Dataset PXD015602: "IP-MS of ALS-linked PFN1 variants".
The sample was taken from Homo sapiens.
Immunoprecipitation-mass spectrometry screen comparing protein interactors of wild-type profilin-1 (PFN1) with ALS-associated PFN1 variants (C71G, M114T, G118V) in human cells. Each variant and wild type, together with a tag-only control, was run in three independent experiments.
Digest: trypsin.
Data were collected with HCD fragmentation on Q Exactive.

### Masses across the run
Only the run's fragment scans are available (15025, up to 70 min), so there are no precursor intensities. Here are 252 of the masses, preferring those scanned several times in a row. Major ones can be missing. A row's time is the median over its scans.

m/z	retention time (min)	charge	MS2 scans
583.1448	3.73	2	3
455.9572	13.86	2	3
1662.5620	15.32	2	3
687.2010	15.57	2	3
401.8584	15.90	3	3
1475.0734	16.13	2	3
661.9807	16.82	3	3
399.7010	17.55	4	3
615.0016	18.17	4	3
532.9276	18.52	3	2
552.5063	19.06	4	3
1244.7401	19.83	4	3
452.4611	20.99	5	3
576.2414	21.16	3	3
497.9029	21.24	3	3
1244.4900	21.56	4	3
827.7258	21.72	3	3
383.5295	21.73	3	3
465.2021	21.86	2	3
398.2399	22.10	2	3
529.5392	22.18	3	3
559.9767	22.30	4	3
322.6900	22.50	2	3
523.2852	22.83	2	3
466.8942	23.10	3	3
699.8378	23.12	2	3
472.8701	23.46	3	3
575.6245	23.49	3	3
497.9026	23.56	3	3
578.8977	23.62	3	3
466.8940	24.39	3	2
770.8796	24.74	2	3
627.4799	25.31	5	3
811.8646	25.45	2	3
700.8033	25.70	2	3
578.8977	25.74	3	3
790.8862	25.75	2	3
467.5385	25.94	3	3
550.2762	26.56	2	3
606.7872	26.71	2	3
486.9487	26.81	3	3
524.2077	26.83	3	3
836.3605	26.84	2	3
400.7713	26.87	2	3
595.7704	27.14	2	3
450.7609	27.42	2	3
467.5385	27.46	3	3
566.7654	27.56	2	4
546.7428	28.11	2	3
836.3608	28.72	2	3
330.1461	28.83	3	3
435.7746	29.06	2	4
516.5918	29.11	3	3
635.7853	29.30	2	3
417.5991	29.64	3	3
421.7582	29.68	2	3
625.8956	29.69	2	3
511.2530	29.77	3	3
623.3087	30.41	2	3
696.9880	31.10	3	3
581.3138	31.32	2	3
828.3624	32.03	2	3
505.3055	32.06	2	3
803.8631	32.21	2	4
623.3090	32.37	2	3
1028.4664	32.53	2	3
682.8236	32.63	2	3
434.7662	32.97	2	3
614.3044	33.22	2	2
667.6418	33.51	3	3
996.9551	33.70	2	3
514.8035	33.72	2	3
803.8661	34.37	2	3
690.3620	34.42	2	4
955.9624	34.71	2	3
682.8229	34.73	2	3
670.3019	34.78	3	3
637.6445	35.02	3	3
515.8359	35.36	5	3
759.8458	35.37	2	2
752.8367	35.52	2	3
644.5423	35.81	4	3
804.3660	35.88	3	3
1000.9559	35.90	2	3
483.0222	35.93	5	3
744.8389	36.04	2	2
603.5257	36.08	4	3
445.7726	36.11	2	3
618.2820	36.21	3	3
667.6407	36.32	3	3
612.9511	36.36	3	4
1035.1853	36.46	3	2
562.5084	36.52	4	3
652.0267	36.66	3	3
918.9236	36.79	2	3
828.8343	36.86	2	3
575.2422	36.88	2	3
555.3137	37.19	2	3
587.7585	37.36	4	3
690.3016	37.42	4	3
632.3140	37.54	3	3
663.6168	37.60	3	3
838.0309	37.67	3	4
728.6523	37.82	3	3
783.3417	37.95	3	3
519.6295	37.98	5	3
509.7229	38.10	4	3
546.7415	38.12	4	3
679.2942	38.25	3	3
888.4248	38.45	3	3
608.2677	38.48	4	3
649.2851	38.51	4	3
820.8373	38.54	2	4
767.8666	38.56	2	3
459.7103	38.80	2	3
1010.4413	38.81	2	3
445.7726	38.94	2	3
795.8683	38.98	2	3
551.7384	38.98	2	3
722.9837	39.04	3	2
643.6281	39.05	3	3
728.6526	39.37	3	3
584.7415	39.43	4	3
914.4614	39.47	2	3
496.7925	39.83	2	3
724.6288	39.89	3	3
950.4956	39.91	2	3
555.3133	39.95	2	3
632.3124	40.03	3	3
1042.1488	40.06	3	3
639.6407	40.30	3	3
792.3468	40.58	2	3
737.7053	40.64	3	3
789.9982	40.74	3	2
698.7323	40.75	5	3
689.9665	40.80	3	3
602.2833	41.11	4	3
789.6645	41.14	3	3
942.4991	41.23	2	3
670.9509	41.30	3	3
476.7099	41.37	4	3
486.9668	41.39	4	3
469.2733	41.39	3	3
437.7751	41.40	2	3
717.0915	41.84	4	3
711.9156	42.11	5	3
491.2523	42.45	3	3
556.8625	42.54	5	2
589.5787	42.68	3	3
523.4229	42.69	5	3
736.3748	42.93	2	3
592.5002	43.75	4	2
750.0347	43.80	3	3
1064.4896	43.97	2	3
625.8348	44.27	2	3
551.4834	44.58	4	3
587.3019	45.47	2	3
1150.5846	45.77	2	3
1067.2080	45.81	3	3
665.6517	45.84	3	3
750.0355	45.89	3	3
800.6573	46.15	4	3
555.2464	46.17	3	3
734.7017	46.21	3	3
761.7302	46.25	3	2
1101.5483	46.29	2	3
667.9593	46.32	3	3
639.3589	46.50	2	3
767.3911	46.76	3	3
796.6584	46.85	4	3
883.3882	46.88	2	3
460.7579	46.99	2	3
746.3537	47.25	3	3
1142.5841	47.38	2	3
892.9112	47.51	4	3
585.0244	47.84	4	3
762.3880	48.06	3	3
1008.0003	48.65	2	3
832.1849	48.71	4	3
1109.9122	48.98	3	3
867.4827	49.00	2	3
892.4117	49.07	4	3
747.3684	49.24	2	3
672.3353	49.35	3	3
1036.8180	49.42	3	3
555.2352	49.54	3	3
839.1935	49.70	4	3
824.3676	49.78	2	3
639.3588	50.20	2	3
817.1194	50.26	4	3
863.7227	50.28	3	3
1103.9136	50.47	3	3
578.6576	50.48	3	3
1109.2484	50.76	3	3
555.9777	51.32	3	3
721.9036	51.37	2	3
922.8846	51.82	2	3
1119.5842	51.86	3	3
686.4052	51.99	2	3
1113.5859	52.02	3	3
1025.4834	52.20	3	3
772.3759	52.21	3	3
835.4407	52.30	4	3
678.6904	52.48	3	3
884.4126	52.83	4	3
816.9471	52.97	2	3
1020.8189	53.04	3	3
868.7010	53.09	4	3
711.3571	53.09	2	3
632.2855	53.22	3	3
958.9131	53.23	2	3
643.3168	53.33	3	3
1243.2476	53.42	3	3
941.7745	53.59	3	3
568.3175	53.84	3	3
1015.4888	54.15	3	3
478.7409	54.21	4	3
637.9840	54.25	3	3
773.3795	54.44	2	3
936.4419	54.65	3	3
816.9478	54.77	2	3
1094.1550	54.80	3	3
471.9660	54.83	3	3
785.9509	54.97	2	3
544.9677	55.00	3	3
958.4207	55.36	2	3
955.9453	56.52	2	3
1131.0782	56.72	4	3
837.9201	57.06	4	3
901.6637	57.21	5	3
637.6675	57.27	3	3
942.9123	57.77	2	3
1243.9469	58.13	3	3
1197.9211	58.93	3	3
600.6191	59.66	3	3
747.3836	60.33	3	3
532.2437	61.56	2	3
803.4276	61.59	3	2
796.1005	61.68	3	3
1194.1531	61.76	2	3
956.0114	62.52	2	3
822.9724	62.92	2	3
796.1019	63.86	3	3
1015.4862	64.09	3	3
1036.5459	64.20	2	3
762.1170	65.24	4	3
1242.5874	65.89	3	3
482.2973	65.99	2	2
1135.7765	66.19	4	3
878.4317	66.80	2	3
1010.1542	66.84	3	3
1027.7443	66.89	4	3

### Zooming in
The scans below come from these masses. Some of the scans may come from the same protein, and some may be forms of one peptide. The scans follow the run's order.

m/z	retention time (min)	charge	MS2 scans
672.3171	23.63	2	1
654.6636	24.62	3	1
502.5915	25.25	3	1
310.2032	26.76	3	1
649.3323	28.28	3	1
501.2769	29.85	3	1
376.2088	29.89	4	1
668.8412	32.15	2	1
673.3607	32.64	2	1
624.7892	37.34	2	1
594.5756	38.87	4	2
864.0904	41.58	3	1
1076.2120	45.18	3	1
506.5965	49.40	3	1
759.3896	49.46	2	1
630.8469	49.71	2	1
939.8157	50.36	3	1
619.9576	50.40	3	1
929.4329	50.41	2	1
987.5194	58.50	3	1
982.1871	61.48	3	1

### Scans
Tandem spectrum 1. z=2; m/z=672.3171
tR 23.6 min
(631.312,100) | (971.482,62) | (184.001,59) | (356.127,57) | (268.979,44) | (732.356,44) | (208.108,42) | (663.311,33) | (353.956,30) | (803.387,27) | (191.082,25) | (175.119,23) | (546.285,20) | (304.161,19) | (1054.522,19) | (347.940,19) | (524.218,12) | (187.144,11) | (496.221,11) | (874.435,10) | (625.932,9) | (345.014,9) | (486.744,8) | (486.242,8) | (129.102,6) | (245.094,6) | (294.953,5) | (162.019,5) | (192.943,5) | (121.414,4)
Candidates:
1) QPM(ox)PAAGELEER (prob. 99%)
Protein: Formin-like protein 1 (FMNL1, O95466)
Explained peaks: 175.119 y1, 208.108 b2-H2O, 245.094 internal PM(ox), 304.161 y2, 356.127 b3-NH3, 486.242 y9 2+, 486.744 y9 2+ 13C, 524.218 b5-NH3, 546.285 y4, 663.311 precursor-H2O 2+, 732.356 y6, 803.387 y7, 874.435 y8, 971.482 y9, 1054.522 y10-CH4SO

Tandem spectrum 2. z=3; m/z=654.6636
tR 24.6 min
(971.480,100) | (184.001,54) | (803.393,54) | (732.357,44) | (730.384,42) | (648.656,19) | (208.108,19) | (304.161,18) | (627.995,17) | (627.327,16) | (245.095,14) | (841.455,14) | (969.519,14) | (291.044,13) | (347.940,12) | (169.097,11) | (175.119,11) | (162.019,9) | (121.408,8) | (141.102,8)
Relative to scan 1, this peptide measures about 618.35 Da heavier. Shared peaks include scan 1's y1, y2, y6, y7 and y9.
Candidates:
1) QPAPPKQPM(ox)PAAGELEER (prob. 90%)
Protein: Formin-like protein 1 (FMNL1, O95466)
Explained peaks: 141.102 internal PA-CO, 169.097 internal PA, 175.119 y1, 208.108 b2-H2O, 245.095 internal PM(ox), 304.161 y2, 648.656 precursor-H2O 3+, 730.384 b7-NH3, 732.357 y6, 803.393 y7, 971.480 y9

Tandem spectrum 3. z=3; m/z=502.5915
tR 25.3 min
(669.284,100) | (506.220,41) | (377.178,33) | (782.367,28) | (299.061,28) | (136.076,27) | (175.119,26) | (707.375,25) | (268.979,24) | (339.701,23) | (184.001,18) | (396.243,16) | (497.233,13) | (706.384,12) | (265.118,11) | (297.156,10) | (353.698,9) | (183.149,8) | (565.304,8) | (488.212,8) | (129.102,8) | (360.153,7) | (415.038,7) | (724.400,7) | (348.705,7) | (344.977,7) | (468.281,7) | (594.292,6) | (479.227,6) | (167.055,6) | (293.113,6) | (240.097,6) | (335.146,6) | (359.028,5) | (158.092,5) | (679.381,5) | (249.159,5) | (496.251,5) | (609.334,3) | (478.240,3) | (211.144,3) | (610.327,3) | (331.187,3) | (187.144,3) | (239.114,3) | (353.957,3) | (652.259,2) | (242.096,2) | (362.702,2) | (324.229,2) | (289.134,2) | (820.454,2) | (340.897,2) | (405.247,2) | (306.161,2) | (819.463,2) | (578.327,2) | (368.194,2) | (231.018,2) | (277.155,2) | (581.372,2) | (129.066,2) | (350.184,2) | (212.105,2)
Candidates:
1) QQKEPLIYESDR (prob. 99%)
Protein: Formin-like protein 1 (FMNL1, O95466)
Explained peaks: 136.076 imm. Y, 158.092 y1-NH3, 175.119 y1, 183.149 internal PL-CO, 211.144 internal PL, 239.114 b2-H2O, 240.097 b2-NH3, 249.159 internal IY-CO, 265.118 internal YE-CO, 277.155 internal IY, 293.113 internal YE, 297.156 b5-H2O 2+, 306.161 b5 2+, 324.229 internal PLI, 335.146 y5 2+, 353.698 b6-H2O 2+, 360.153 y3-NH3, 362.702 b6 2+, 368.194 b3-NH3, 377.178 y3, 468.281 internal KEPL, 488.212 y4-H2O, 496.251 b4-H2O, 497.233 b4-NH3, 506.220 y4, 565.304 b9 2+, 594.292 b5-NH3, 652.259 y5-NH3, 669.284 y5, 706.384 b6-H2O, 707.375 b6-NH3, 724.400 b6, 782.367 y6, 820.454 b7-NH3

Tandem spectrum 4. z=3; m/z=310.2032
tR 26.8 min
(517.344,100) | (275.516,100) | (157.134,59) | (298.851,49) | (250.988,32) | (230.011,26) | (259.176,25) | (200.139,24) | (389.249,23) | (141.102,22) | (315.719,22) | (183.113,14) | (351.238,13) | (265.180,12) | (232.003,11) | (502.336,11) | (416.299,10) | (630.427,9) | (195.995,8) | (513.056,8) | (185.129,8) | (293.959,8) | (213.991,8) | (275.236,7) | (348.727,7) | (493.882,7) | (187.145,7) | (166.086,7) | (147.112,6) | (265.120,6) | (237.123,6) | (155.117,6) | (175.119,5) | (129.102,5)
Candidates:
1) NLAITLRK (prob. 99%)
Protein: Formin-like protein 1 (FMNL1, O95466) (or a close relative)
Explained peaks: 129.102 y1-H2O, 147.112 y1, 200.139 a2, 259.176 y4 2+, 315.719 y5 2+, 351.238 y6 2+, 416.299 y3, 517.344 y4, 630.427 y5

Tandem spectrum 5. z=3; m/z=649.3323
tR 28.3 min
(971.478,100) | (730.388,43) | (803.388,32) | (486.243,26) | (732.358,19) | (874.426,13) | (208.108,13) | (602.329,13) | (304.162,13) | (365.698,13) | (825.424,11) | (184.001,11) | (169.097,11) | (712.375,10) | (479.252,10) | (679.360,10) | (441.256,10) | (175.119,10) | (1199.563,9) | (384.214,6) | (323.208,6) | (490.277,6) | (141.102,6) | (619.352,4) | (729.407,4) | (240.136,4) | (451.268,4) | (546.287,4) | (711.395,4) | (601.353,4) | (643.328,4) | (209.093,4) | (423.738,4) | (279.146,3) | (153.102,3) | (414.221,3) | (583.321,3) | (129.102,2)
Compared with scan 2, this peptide measures about 15.99 Da lighter. Recurring here: that scan's y1, y2, y6, y7 and y9.
Candidates:
1) QPAPPKQPMPAAGELEER (prob. 99%)
Protein: Formin-like protein 1 (FMNL1, O95466)
Explained peaks: 141.102 internal PA-CO, 169.097 internal PA, 175.119 y1, 208.108 b2-H2O, 209.093 b2-NH3, 240.136 internal PAA, 279.146 b3-H2O, 304.162 y2, 323.208 internal PPK, 365.698 b7-NH3 2+, 414.221 b8-NH3 2+, 451.268 internal PPKQ, 479.252 b9-H2O 2+, 486.243 y9 2+, 546.287 y4, 601.353 b6-H2O, 602.329 b6-NH3, 619.352 b6, 643.328 precursor-H2O 3+, 679.360 internal PPKQPM, 729.407 b7-H2O, 730.388 b7-NH3, 732.358 y6, 803.388 y7, 825.424 y15 2+, 874.426 y8, 971.478 y9, 1199.563 y11

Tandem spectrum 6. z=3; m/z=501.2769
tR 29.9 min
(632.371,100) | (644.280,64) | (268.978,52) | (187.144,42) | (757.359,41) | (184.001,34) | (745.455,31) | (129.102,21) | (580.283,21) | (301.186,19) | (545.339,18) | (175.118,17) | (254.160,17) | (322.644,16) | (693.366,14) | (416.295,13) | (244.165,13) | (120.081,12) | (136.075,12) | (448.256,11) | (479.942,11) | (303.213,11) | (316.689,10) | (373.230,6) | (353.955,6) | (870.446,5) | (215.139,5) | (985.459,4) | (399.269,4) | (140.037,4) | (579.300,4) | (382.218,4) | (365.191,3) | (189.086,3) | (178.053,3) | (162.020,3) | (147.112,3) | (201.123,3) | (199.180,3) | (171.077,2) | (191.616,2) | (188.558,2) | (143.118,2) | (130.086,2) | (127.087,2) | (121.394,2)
Candidates:
1) RPQM(ox)DLISELKR (prob. 99%)
Protein: Formin-like protein 1 (FMNL1, O95466)
Explained peaks: 175.118 y1, 201.123 internal IS, 254.160 b2, 303.213 y2, 316.689 y5 2+, 322.644 b5 2+, 365.191 b3-NH3, 373.230 y6 2+, 382.218 b3, 399.269 y3-NH3, 416.295 y3, 479.942 precursor-CH4SO 3+, 545.339 y4, 580.283 b5-CH4SO, 632.371 y5, 644.280 b5, 693.366 b6-CH4SO, 745.455 y6, 757.359 b6, 870.446 b7

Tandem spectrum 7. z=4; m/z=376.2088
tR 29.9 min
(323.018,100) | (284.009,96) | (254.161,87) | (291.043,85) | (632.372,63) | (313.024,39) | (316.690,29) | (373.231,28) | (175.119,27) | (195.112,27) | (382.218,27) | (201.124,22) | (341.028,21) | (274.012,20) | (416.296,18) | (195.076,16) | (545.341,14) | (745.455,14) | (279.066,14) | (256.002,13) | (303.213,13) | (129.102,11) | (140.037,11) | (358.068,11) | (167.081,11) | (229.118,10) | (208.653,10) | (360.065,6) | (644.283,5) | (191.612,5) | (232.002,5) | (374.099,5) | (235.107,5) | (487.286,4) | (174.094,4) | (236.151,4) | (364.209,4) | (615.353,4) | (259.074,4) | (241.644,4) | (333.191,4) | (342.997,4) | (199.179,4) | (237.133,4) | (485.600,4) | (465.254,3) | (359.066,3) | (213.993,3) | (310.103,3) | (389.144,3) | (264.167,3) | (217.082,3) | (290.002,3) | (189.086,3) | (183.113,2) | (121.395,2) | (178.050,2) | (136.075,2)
Same neutral mass as scan 6, in a different charge state and at about the same time. Shared peaks include scan 6's y1, y2, y3, y4, y5, y5 2+, y6 and y6 2+.
Candidates:
1) RPQM(ox)DLISELKR (prob. 99%)
Protein: Formin-like protein 1 (FMNL1, O95466)
Explained peaks: 175.119 y1, 191.612 b3 2+, 208.653 y3 2+, 236.151 b2-H2O, 237.133 b2-NH3, 254.161 b2, 264.167 y4-H2O 2+, 303.213 y2, 316.690 y5 2+, 364.209 b3-H2O, 373.231 y6 2+, 382.218 b3, 416.296 y3, 465.254 b4-CH4SO, 487.286 y8 2+, 545.341 y4, 632.372 y5, 644.283 b5, 745.455 y6

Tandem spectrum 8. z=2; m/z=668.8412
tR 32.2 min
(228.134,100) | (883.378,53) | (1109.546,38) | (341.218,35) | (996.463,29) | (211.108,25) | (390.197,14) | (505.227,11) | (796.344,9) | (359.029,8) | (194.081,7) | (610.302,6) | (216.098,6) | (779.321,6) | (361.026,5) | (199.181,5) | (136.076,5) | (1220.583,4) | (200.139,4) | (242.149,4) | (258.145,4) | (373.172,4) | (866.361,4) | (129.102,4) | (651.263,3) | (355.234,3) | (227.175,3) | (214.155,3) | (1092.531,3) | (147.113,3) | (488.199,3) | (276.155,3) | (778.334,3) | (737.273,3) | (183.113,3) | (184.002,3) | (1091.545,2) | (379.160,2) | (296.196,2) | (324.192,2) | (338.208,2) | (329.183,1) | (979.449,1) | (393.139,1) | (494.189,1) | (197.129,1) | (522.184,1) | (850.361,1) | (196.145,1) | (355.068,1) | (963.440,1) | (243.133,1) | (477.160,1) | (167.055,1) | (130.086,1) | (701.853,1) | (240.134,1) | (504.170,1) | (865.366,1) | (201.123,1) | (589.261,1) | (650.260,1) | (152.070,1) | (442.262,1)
Candidates:
1) VQLLSQYDNEK (prob. 99%)
Protein: Formin-like protein 1 (FMNL1, O95466)
Explained peaks: 129.102 y1-H2O, 130.086 y1-NH3, 136.076 imm. Y, 147.113 y1, 183.113 internal LS-H2O, 199.181 internal LL-CO, 200.139 a2, 201.123 internal LS, 211.108 b2-NH3, 214.155 internal QL-CO, 216.098 internal SQ, 227.175 internal LL, 228.134 b2, 242.149 internal QL, 258.145 y2-H2O, 276.155 y2, 324.192 b3-NH3, 329.183 internal LSQ, 341.218 b3, 355.234 internal QLL, 373.172 y3-NH3, 379.160 internal SQY, 390.197 y3, 393.139 internal YDN, 488.199 y4-NH3, 494.189 internal SQYD, 505.227 y4, 522.184 internal YDNE, 610.302 y10-H2O 2+, 651.263 y5-NH3, 778.334 y6-H2O, 779.321 y6-NH3, 796.344 y6, 865.366 y7-H2O, 883.378 y7, 996.463 y8, 1091.545 y9-H2O, 1109.546 y9, 1220.583 y10-NH3

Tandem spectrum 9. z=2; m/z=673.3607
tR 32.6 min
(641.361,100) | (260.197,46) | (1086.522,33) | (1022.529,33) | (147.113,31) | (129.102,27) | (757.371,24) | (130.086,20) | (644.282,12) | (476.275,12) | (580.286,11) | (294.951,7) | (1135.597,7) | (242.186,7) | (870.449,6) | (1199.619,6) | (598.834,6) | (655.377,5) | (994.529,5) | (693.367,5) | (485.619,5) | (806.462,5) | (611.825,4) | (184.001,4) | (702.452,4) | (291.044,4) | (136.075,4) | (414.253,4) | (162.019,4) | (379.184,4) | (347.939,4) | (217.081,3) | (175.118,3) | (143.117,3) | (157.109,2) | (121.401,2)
Compared with scan 7, this peptide measures about 156.10 Da lighter. The peaks in common include that scan's b5. Moved by the same mass: that scan's y2 to 147.113 (y1 here), y3 to 260.197 (y2 here), y5 to 476.275 (y4 here).
Candidates:
1) RPQM(ox)DLISELK (prob. 99%)
Protein: Formin-like protein 1 (FMNL1, O95466)
Explained peaks: 129.102 y1-H2O, 130.086 y1-NH3, 147.113 y1, 217.081 internal SE, 242.186 y2-H2O, 260.197 y2, 379.184 b6 2+, 476.275 y4, 580.286 b5-CH4SO, 641.361 precursor-CH4SO 2+, 644.282 b5, 693.367 b6-CH4SO, 702.452 y6, 757.371 b6, 870.449 b7, 1022.529 b9-CH4SO, 1086.522 b9, 1199.619 b10

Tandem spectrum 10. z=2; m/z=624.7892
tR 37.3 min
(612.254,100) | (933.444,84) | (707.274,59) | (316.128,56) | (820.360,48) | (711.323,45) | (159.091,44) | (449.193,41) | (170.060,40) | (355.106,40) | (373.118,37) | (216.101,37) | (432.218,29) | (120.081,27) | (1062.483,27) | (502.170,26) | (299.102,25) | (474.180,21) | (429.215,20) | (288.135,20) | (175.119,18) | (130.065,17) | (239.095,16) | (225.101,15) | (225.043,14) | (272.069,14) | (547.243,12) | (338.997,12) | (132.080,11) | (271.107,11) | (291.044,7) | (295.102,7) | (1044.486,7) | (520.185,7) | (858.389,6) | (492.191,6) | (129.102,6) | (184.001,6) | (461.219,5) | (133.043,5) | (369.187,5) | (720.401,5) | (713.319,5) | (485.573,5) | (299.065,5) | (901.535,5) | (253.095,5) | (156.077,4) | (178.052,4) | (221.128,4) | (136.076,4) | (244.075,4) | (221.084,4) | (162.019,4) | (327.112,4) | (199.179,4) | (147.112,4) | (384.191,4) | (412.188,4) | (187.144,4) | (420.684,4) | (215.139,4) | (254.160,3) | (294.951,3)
Candidates:
1) WELIC(cam)DQER (prob. 99%)
Protein: Formin-like protein 1 (FMNL1, O95466) (or a close relative)
Explained peaks: 133.043 imm. C(cam), 159.091 imm. W, 175.119 y1, 288.135 a2, 316.128 b2, 429.215 b3, 432.218 y3, 547.243 y4, 707.274 y5, 820.360 y6, 933.444 y7, 1044.486 y8-H2O, 1062.483 y8

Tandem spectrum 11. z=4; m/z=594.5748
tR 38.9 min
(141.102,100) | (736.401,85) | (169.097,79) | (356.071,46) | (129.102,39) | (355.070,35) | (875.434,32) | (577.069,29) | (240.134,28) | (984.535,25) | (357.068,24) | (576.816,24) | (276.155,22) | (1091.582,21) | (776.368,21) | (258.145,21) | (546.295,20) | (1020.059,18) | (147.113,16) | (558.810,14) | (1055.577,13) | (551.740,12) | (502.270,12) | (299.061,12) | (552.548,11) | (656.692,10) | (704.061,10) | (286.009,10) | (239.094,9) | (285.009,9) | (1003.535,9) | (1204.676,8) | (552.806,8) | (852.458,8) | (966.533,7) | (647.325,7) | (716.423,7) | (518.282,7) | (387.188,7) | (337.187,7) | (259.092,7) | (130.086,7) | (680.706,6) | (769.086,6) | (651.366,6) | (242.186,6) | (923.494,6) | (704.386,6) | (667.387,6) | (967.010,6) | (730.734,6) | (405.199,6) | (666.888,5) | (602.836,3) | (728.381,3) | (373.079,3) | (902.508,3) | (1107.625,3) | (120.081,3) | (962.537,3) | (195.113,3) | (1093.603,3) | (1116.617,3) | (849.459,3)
Candidates:
1) APPAAPTRPSALELKVEELEEK (prob. 99%)
Protein: Formin-like protein 1 (FMNL1, O95466)
Explained peaks: 129.102 y1-H2O, 130.086 y1-NH3, 141.102 a2, 147.113 y1, 169.097 b2, 195.113 internal PP, 240.134 internal PAA, 242.186 internal LK, 258.145 y2-H2O, 259.092 internal EE, 276.155 y2, 337.187 b4, 387.188 y3-H2O, 405.199 y3, 502.270 y8 2+, 518.282 y4, 558.810 y9 2+, 576.816 y21 4+, 577.069 y21 4+ 13C, 647.325 y5, 656.692 y17 3+, 736.401 y20 3+, 776.368 y6, 875.434 y7, 984.535 y17 2+, 1003.535 y8, 1020.059 y18 2+, 1055.577 y19 2+, 1116.617 y9

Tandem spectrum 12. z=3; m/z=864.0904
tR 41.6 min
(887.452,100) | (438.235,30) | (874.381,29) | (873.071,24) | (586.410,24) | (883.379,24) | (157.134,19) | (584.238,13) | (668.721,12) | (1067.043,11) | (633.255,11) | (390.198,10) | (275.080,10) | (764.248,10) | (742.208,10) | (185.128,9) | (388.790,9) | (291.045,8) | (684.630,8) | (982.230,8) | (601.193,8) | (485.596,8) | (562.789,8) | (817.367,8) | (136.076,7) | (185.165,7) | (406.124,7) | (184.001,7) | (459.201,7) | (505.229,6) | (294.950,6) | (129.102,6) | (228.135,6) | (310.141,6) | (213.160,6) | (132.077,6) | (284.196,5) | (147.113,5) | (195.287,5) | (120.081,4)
Relative to scan 8, this peptide measures about 1253.58 Da heavier. Shared peaks include that scan's y1, y3, y4 and y7.
Candidates:
1) ALNC(cam)MNLPPDKVQLLSQYDNEK (prob. 90%)
Protein: Formin-like protein 1 (FMNL1, O95466)
Explained peaks: 129.102 y1-H2O, 136.076 imm. Y, 147.113 y1, 157.134 a2, 185.128 b2, 310.141 internal PPD, 390.198 y3, 406.124 internal NC(cam)M, 438.235 internal PPDK, 459.201 b4, 505.229 y4, 817.367 b7, 883.379 y7, 887.452 y15 2+

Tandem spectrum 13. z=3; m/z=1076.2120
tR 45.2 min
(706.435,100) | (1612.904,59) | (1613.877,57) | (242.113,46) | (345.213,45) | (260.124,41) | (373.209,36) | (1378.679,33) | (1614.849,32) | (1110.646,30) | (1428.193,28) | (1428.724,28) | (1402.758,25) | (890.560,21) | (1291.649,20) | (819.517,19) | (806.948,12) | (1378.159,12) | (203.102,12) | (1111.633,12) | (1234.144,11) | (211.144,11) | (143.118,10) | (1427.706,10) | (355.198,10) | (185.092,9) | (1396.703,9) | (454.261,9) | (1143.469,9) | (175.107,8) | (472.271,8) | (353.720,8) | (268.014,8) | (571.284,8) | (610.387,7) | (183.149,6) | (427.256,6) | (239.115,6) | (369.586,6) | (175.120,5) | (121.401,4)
Candidates: no reliable match

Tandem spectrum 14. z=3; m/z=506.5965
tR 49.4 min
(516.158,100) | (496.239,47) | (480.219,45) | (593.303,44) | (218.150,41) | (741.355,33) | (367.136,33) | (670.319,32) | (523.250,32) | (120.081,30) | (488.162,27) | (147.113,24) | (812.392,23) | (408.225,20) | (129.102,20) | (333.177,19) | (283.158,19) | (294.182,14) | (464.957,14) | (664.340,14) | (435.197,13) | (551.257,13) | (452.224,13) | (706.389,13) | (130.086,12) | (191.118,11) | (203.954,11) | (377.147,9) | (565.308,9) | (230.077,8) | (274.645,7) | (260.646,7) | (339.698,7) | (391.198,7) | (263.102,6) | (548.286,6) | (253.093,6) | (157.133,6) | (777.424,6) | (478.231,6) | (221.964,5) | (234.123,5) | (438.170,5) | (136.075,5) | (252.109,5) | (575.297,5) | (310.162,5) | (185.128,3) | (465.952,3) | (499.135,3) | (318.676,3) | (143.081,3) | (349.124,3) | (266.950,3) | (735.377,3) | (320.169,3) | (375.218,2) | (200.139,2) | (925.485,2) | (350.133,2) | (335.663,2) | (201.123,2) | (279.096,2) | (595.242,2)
Candidates:
1) GGHDIILAAFDNFK (prob. 99%)
Protein: Formin-like protein 1 (FMNL1, O95466)
Explained peaks: 120.081 imm. F, 129.102 y1-H2O, 130.086 y1-NH3, 143.081 internal AA, 147.113 y1, 157.133 internal LA-CO, 185.128 internal LA, 230.077 internal DN, 252.109 b3, 253.093 internal HD, 263.102 internal FD, 294.182 y2, 335.663 y5 2+, 349.124 b4-H2O, 367.136 b4, 377.147 internal FDN, 391.198 y3-NH3, 408.225 y3, 452.224 a5, 480.219 b5, 523.250 y4, 565.308 a6, 575.297 b6-H2O, 593.303 b6, 670.319 y5, 706.389 b7, 741.355 y6, 777.424 b8, 812.392 y7, 925.485 y8

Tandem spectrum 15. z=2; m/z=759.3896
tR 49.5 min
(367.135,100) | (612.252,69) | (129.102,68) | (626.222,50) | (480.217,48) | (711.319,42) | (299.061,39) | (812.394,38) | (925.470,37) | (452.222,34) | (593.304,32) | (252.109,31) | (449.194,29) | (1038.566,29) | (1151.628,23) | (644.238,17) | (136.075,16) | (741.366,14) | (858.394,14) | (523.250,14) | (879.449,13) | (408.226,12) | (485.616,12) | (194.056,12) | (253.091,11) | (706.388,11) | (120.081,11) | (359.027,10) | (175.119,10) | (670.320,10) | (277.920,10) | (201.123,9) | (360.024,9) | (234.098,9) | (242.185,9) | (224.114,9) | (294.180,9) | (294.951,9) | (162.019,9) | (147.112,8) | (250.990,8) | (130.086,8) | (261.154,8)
The same neutral mass as scan 14, in a different charge state and at about the same time. Shared peaks include scan 14's y1, y2, y3, y4, y5, y6, y7 and y8.
Candidates:
1) GGHDIILAAFDNFK (prob. 99%)
Protein: Formin-like protein 1 (FMNL1, O95466)
Explained peaks: 120.081 imm. F, 129.102 y1-H2O, 130.086 y1-NH3, 147.112 y1, 224.114 a3, 234.098 b3-H2O, 252.109 b3, 253.091 internal HD, 294.180 y2, 367.135 b4, 408.226 y3, 452.222 a5, 480.217 b5, 523.250 y4, 593.304 b6, 670.320 y5, 706.388 b7, 741.366 y6, 812.394 y7, 925.470 y8, 1038.566 y9, 1151.628 y10

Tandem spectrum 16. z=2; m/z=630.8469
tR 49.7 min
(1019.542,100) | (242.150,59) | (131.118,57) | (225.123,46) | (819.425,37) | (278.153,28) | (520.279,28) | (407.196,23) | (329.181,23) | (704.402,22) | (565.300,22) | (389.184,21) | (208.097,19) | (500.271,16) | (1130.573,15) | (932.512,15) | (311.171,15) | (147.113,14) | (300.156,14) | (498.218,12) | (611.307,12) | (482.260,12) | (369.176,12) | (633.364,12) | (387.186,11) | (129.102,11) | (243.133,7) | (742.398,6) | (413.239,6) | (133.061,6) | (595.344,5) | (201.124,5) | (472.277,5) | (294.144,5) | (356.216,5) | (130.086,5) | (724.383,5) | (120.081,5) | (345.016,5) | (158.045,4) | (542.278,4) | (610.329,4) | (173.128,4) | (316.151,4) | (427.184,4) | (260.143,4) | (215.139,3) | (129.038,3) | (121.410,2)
Candidates:
1) LQSLDALLEMK (prob. 99%)
Protein: Formin-like protein 1 (FMNL1, O95466)
Explained peaks: 129.102 y1-H2O, 130.086 y1-NH3, 147.113 y1, 173.128 internal SL-CO, 201.124 internal SL, 215.139 internal LE-CO, 225.123 b2-NH3, 242.150 b2, 243.133 internal LE, 260.143 y2-H2O, 278.153 y2, 300.156 internal LDA, 311.171 b3-H2O, 316.151 internal SLD, 329.181 b3, 356.216 internal LLE, 387.186 internal SLDA, 389.184 y3-H2O, 407.196 y3, 413.239 internal LDAL, 520.279 y4, 565.300 y10-H2O 2+, 611.307 b6-NH3, 633.364 y5, 704.402 y6, 724.383 b7-NH3, 819.425 y7, 932.512 y8, 1019.542 y9, 1130.573 y10-NH3

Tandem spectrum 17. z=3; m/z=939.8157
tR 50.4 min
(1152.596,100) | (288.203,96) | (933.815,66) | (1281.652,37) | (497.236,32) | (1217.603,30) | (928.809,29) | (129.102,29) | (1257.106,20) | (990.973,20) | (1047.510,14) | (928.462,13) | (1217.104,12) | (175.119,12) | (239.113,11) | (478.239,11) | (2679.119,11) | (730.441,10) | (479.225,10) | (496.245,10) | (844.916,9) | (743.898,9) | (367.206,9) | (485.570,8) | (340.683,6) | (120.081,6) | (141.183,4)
Candidates:
1) QQKEPLIYESDRDGAIEDIITDLR (prob. 90%)
Protein: a variant or close relative of Formin-like protein 1 (FMNL1, O95466)
Explained peaks: 175.119 y1, 239.113 b2-H2O, 288.203 y2, 367.206 b3-H2O, 496.245 b4-H2O, 497.236 b4-NH3, 730.441 y6, 743.898 y13 2+, 844.916 y15 2+, 933.815 precursor-H2O 3+, 990.973 y17 2+, 1047.510 y18 2+, 1152.596 y20 2+, 1217.104 y21 2+, 1217.603 y21 2+ 13C, 1257.106 b22-NH3 2+

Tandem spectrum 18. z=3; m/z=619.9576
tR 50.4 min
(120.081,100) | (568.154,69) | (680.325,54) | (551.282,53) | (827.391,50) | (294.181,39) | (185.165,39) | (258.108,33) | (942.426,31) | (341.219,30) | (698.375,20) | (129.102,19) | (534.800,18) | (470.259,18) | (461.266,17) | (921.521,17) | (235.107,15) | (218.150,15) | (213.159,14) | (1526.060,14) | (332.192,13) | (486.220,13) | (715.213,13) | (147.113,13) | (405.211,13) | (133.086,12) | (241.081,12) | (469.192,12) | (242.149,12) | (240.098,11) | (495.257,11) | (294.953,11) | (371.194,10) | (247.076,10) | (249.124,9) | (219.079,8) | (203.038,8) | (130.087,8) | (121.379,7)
Candidates:
1) VLQELDMSDFEEQFK (prob. 99%)
Protein: Formin-like protein 1 (FMNL1, O95466)
Explained peaks: 120.081 imm. F, 129.102 y1-H2O, 130.087 y1-NH3, 147.113 y1, 185.165 a2, 213.159 b2, 219.079 internal MS, 240.098 internal QE-H2O, 242.149 internal LQ, 247.076 internal DM, 258.108 internal QE, 294.181 y2, 341.219 b3, 371.194 internal LQE, 405.211 y3-NH3, 470.259 b4, 486.220 internal QELD, 551.282 y4, 680.325 y5, 698.375 b6, 827.391 y6, 942.426 y7

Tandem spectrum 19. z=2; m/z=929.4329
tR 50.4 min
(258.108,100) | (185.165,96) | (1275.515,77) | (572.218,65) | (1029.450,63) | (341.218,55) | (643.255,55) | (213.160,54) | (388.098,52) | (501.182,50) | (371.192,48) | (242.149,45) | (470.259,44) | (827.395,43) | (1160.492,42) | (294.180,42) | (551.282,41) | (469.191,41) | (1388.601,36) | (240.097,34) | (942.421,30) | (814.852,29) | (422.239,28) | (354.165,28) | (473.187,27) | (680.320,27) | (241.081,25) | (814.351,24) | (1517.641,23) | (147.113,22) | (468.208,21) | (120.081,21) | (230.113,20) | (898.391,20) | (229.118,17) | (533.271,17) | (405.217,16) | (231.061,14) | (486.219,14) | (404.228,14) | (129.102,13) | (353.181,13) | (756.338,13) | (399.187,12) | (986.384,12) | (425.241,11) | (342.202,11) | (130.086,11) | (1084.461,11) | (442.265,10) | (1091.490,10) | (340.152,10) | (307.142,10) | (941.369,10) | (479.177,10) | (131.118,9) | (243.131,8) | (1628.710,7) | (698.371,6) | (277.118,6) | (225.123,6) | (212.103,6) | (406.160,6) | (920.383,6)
The same neutral mass as scan 18, at another charge and at about the same time. Shared peaks include that scan's b4, b6, y1, y2, y4, y5, y6 and y7.
Candidates:
1) VLQELDMSDFEEQFK (prob. 99%)
Protein: Formin-like protein 1 (FMNL1, O95466)
Explained peaks: 120.081 imm. F, 129.102 y1-H2O, 130.086 y1-NH3, 147.113 y1, 185.165 a2, 213.160 b2, 225.123 internal EL-H2O, 229.118 internal LD, 230.113 internal QE-CO, 240.097 internal QE-H2O, 242.149 internal LQ, 243.131 internal EL, 258.108 internal QE, 277.118 internal FE, 294.180 y2, 341.218 b3, 353.181 internal LQE-H2O, 371.192 internal LQE, 404.228 y3-H2O, 405.217 y3-NH3, 406.160 internal FEE, 422.239 y3, 442.265 a4, 470.259 b4, 479.177 internal SDFE, 486.219 internal QELD, 533.271 y4-H2O, 551.282 y4, 680.320 y5, 698.371 b6, 814.351 y13-H2O 2+, 814.852 y13-H2O 2+ 13C, 827.395 y6, 942.421 y7, 1029.450 y8, 1160.492 y9, 1275.515 y10, 1388.601 y11, 1517.641 y12

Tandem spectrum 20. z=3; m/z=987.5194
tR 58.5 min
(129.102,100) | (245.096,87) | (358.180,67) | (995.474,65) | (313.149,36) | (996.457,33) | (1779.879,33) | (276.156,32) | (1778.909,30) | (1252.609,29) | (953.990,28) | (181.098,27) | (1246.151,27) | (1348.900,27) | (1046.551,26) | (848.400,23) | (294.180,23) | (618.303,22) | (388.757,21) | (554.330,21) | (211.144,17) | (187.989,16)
Candidates:
1) M(ox)PLLNWVALKPSQITGTVFTELNDEK (prob. 90%)
Protein: Formin-like protein 1 (FMNL1, O95466)
Explained peaks: 129.102 y1-H2O, 181.098 b2-CH4SO, 211.144 internal PL, 245.096 b2, 276.156 y2, 294.180 b3-CH4SO, 313.149 internal PSQ, 358.180 b3, 618.303 y5, 848.400 y7, 953.990 y17 2+, 995.474 y8, 1252.609 y11

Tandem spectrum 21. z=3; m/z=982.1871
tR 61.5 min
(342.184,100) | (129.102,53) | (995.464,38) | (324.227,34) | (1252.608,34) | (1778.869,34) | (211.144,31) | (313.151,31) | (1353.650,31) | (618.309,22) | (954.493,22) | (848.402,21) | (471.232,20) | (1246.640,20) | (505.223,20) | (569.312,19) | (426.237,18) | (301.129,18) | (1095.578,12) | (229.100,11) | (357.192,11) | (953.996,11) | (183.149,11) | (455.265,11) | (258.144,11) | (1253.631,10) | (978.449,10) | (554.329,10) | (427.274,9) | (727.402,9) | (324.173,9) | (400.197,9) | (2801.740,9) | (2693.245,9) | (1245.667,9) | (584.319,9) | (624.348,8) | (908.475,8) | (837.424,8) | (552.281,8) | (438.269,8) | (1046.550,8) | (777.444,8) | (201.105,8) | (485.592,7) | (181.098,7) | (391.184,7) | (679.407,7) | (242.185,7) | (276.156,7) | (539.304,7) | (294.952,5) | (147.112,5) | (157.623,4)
Against scan 20, the neutral mass is about 16.00 Da lighter. The peaks in common include that scan's y2, y5, y7, y8, y11 and y17 2+. Shifted by that mass: scan 20's b2 to 229.100, b3 to 342.184.
Candidates:
1) MPLLNWVALKPSQITGTVFTELNDEK (prob. 99%)
Protein: Formin-like protein 1 (FMNL1, O95466)
Explained peaks: 129.102 y1-H2O, 147.112 y1, 183.149 internal PL-CO, 201.105 a2, 211.144 internal PL, 229.100 b2, 242.185 internal LK, 258.144 y2-H2O, 276.156 y2, 301.129 internal NW, 313.151 internal PSQ, 324.173 b3-H2O, 324.227 internal PLL, 342.184 b3, 357.192 internal WVA, 391.184 y3, 400.197 internal NWV, 426.237 internal PSQI, 427.274 a4, 438.269 internal PLLN, 455.265 b4, 471.232 internal NWVA, 505.223 y4, 552.281 b5-NH3, 569.312 b5, 618.309 y5, 624.348 internal PLLNW, 837.424 b7-NH3, 848.402 y7, 908.475 b8-NH3, 953.996 y17 2+, 954.493 y17 2+ 13C, 978.449 y8-NH3, 995.464 y8, 1095.578 y20 2+, 1245.667 y22 2+, 1252.608 y11, 1353.650 y12, 1778.869 y16

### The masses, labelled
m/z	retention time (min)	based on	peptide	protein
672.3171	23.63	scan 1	QPM(ox)PAAGELEER	FMNL1
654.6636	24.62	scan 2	QPAPPKQPM(ox)PAAGELEER	FMNL1
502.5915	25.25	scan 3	QQKEPLIYESDR	FMNL1
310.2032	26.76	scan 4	NLAITLRK	FMNL1 (or a close relative)
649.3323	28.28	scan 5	QPAPPKQPMPAAGELEER	FMNL1
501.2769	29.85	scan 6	RPQM(ox)DLISELKR	FMNL1
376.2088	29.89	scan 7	RPQM(ox)DLISELKR	FMNL1
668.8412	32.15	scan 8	VQLLSQYDNEK	FMNL1
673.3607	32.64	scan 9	RPQM(ox)DLISELK	FMNL1
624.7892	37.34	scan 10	WELIC(cam)DQER	FMNL1 (or a close relative)
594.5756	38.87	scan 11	APPAAPTRPSALELKVEELEEK	FMNL1
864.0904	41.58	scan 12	ALNC(cam)MNLPPDKVQLLSQYDNEK	FMNL1
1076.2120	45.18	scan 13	not assigned	-
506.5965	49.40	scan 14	GGHDIILAAFDNFK	FMNL1
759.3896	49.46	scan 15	GGHDIILAAFDNFK	FMNL1
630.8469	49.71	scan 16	LQSLDALLEMK	FMNL1
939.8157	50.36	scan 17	QQKEPLIYESDRDGAIEDIITDLR	a variant or close relative of FMNL1
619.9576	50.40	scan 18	VLQELDMSDFEEQFK	FMNL1
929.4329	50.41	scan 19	VLQELDMSDFEEQFK	FMNL1
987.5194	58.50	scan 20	M(ox)PLLNWVALKPSQITGTVFTELNDEK	FMNL1
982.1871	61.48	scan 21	MPLLNWVALKPSQITGTVFTELNDEK	FMNL1

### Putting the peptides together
- Scans 1, 2, 3, 4, 5, 6, 7, 8, 9, 10, 11, 12, 14, 15, 16, 17, 18, 19, 20 and 21: 15 peptides of Formin-like protein 1 (FMNL1, O95466) or of its close relatives.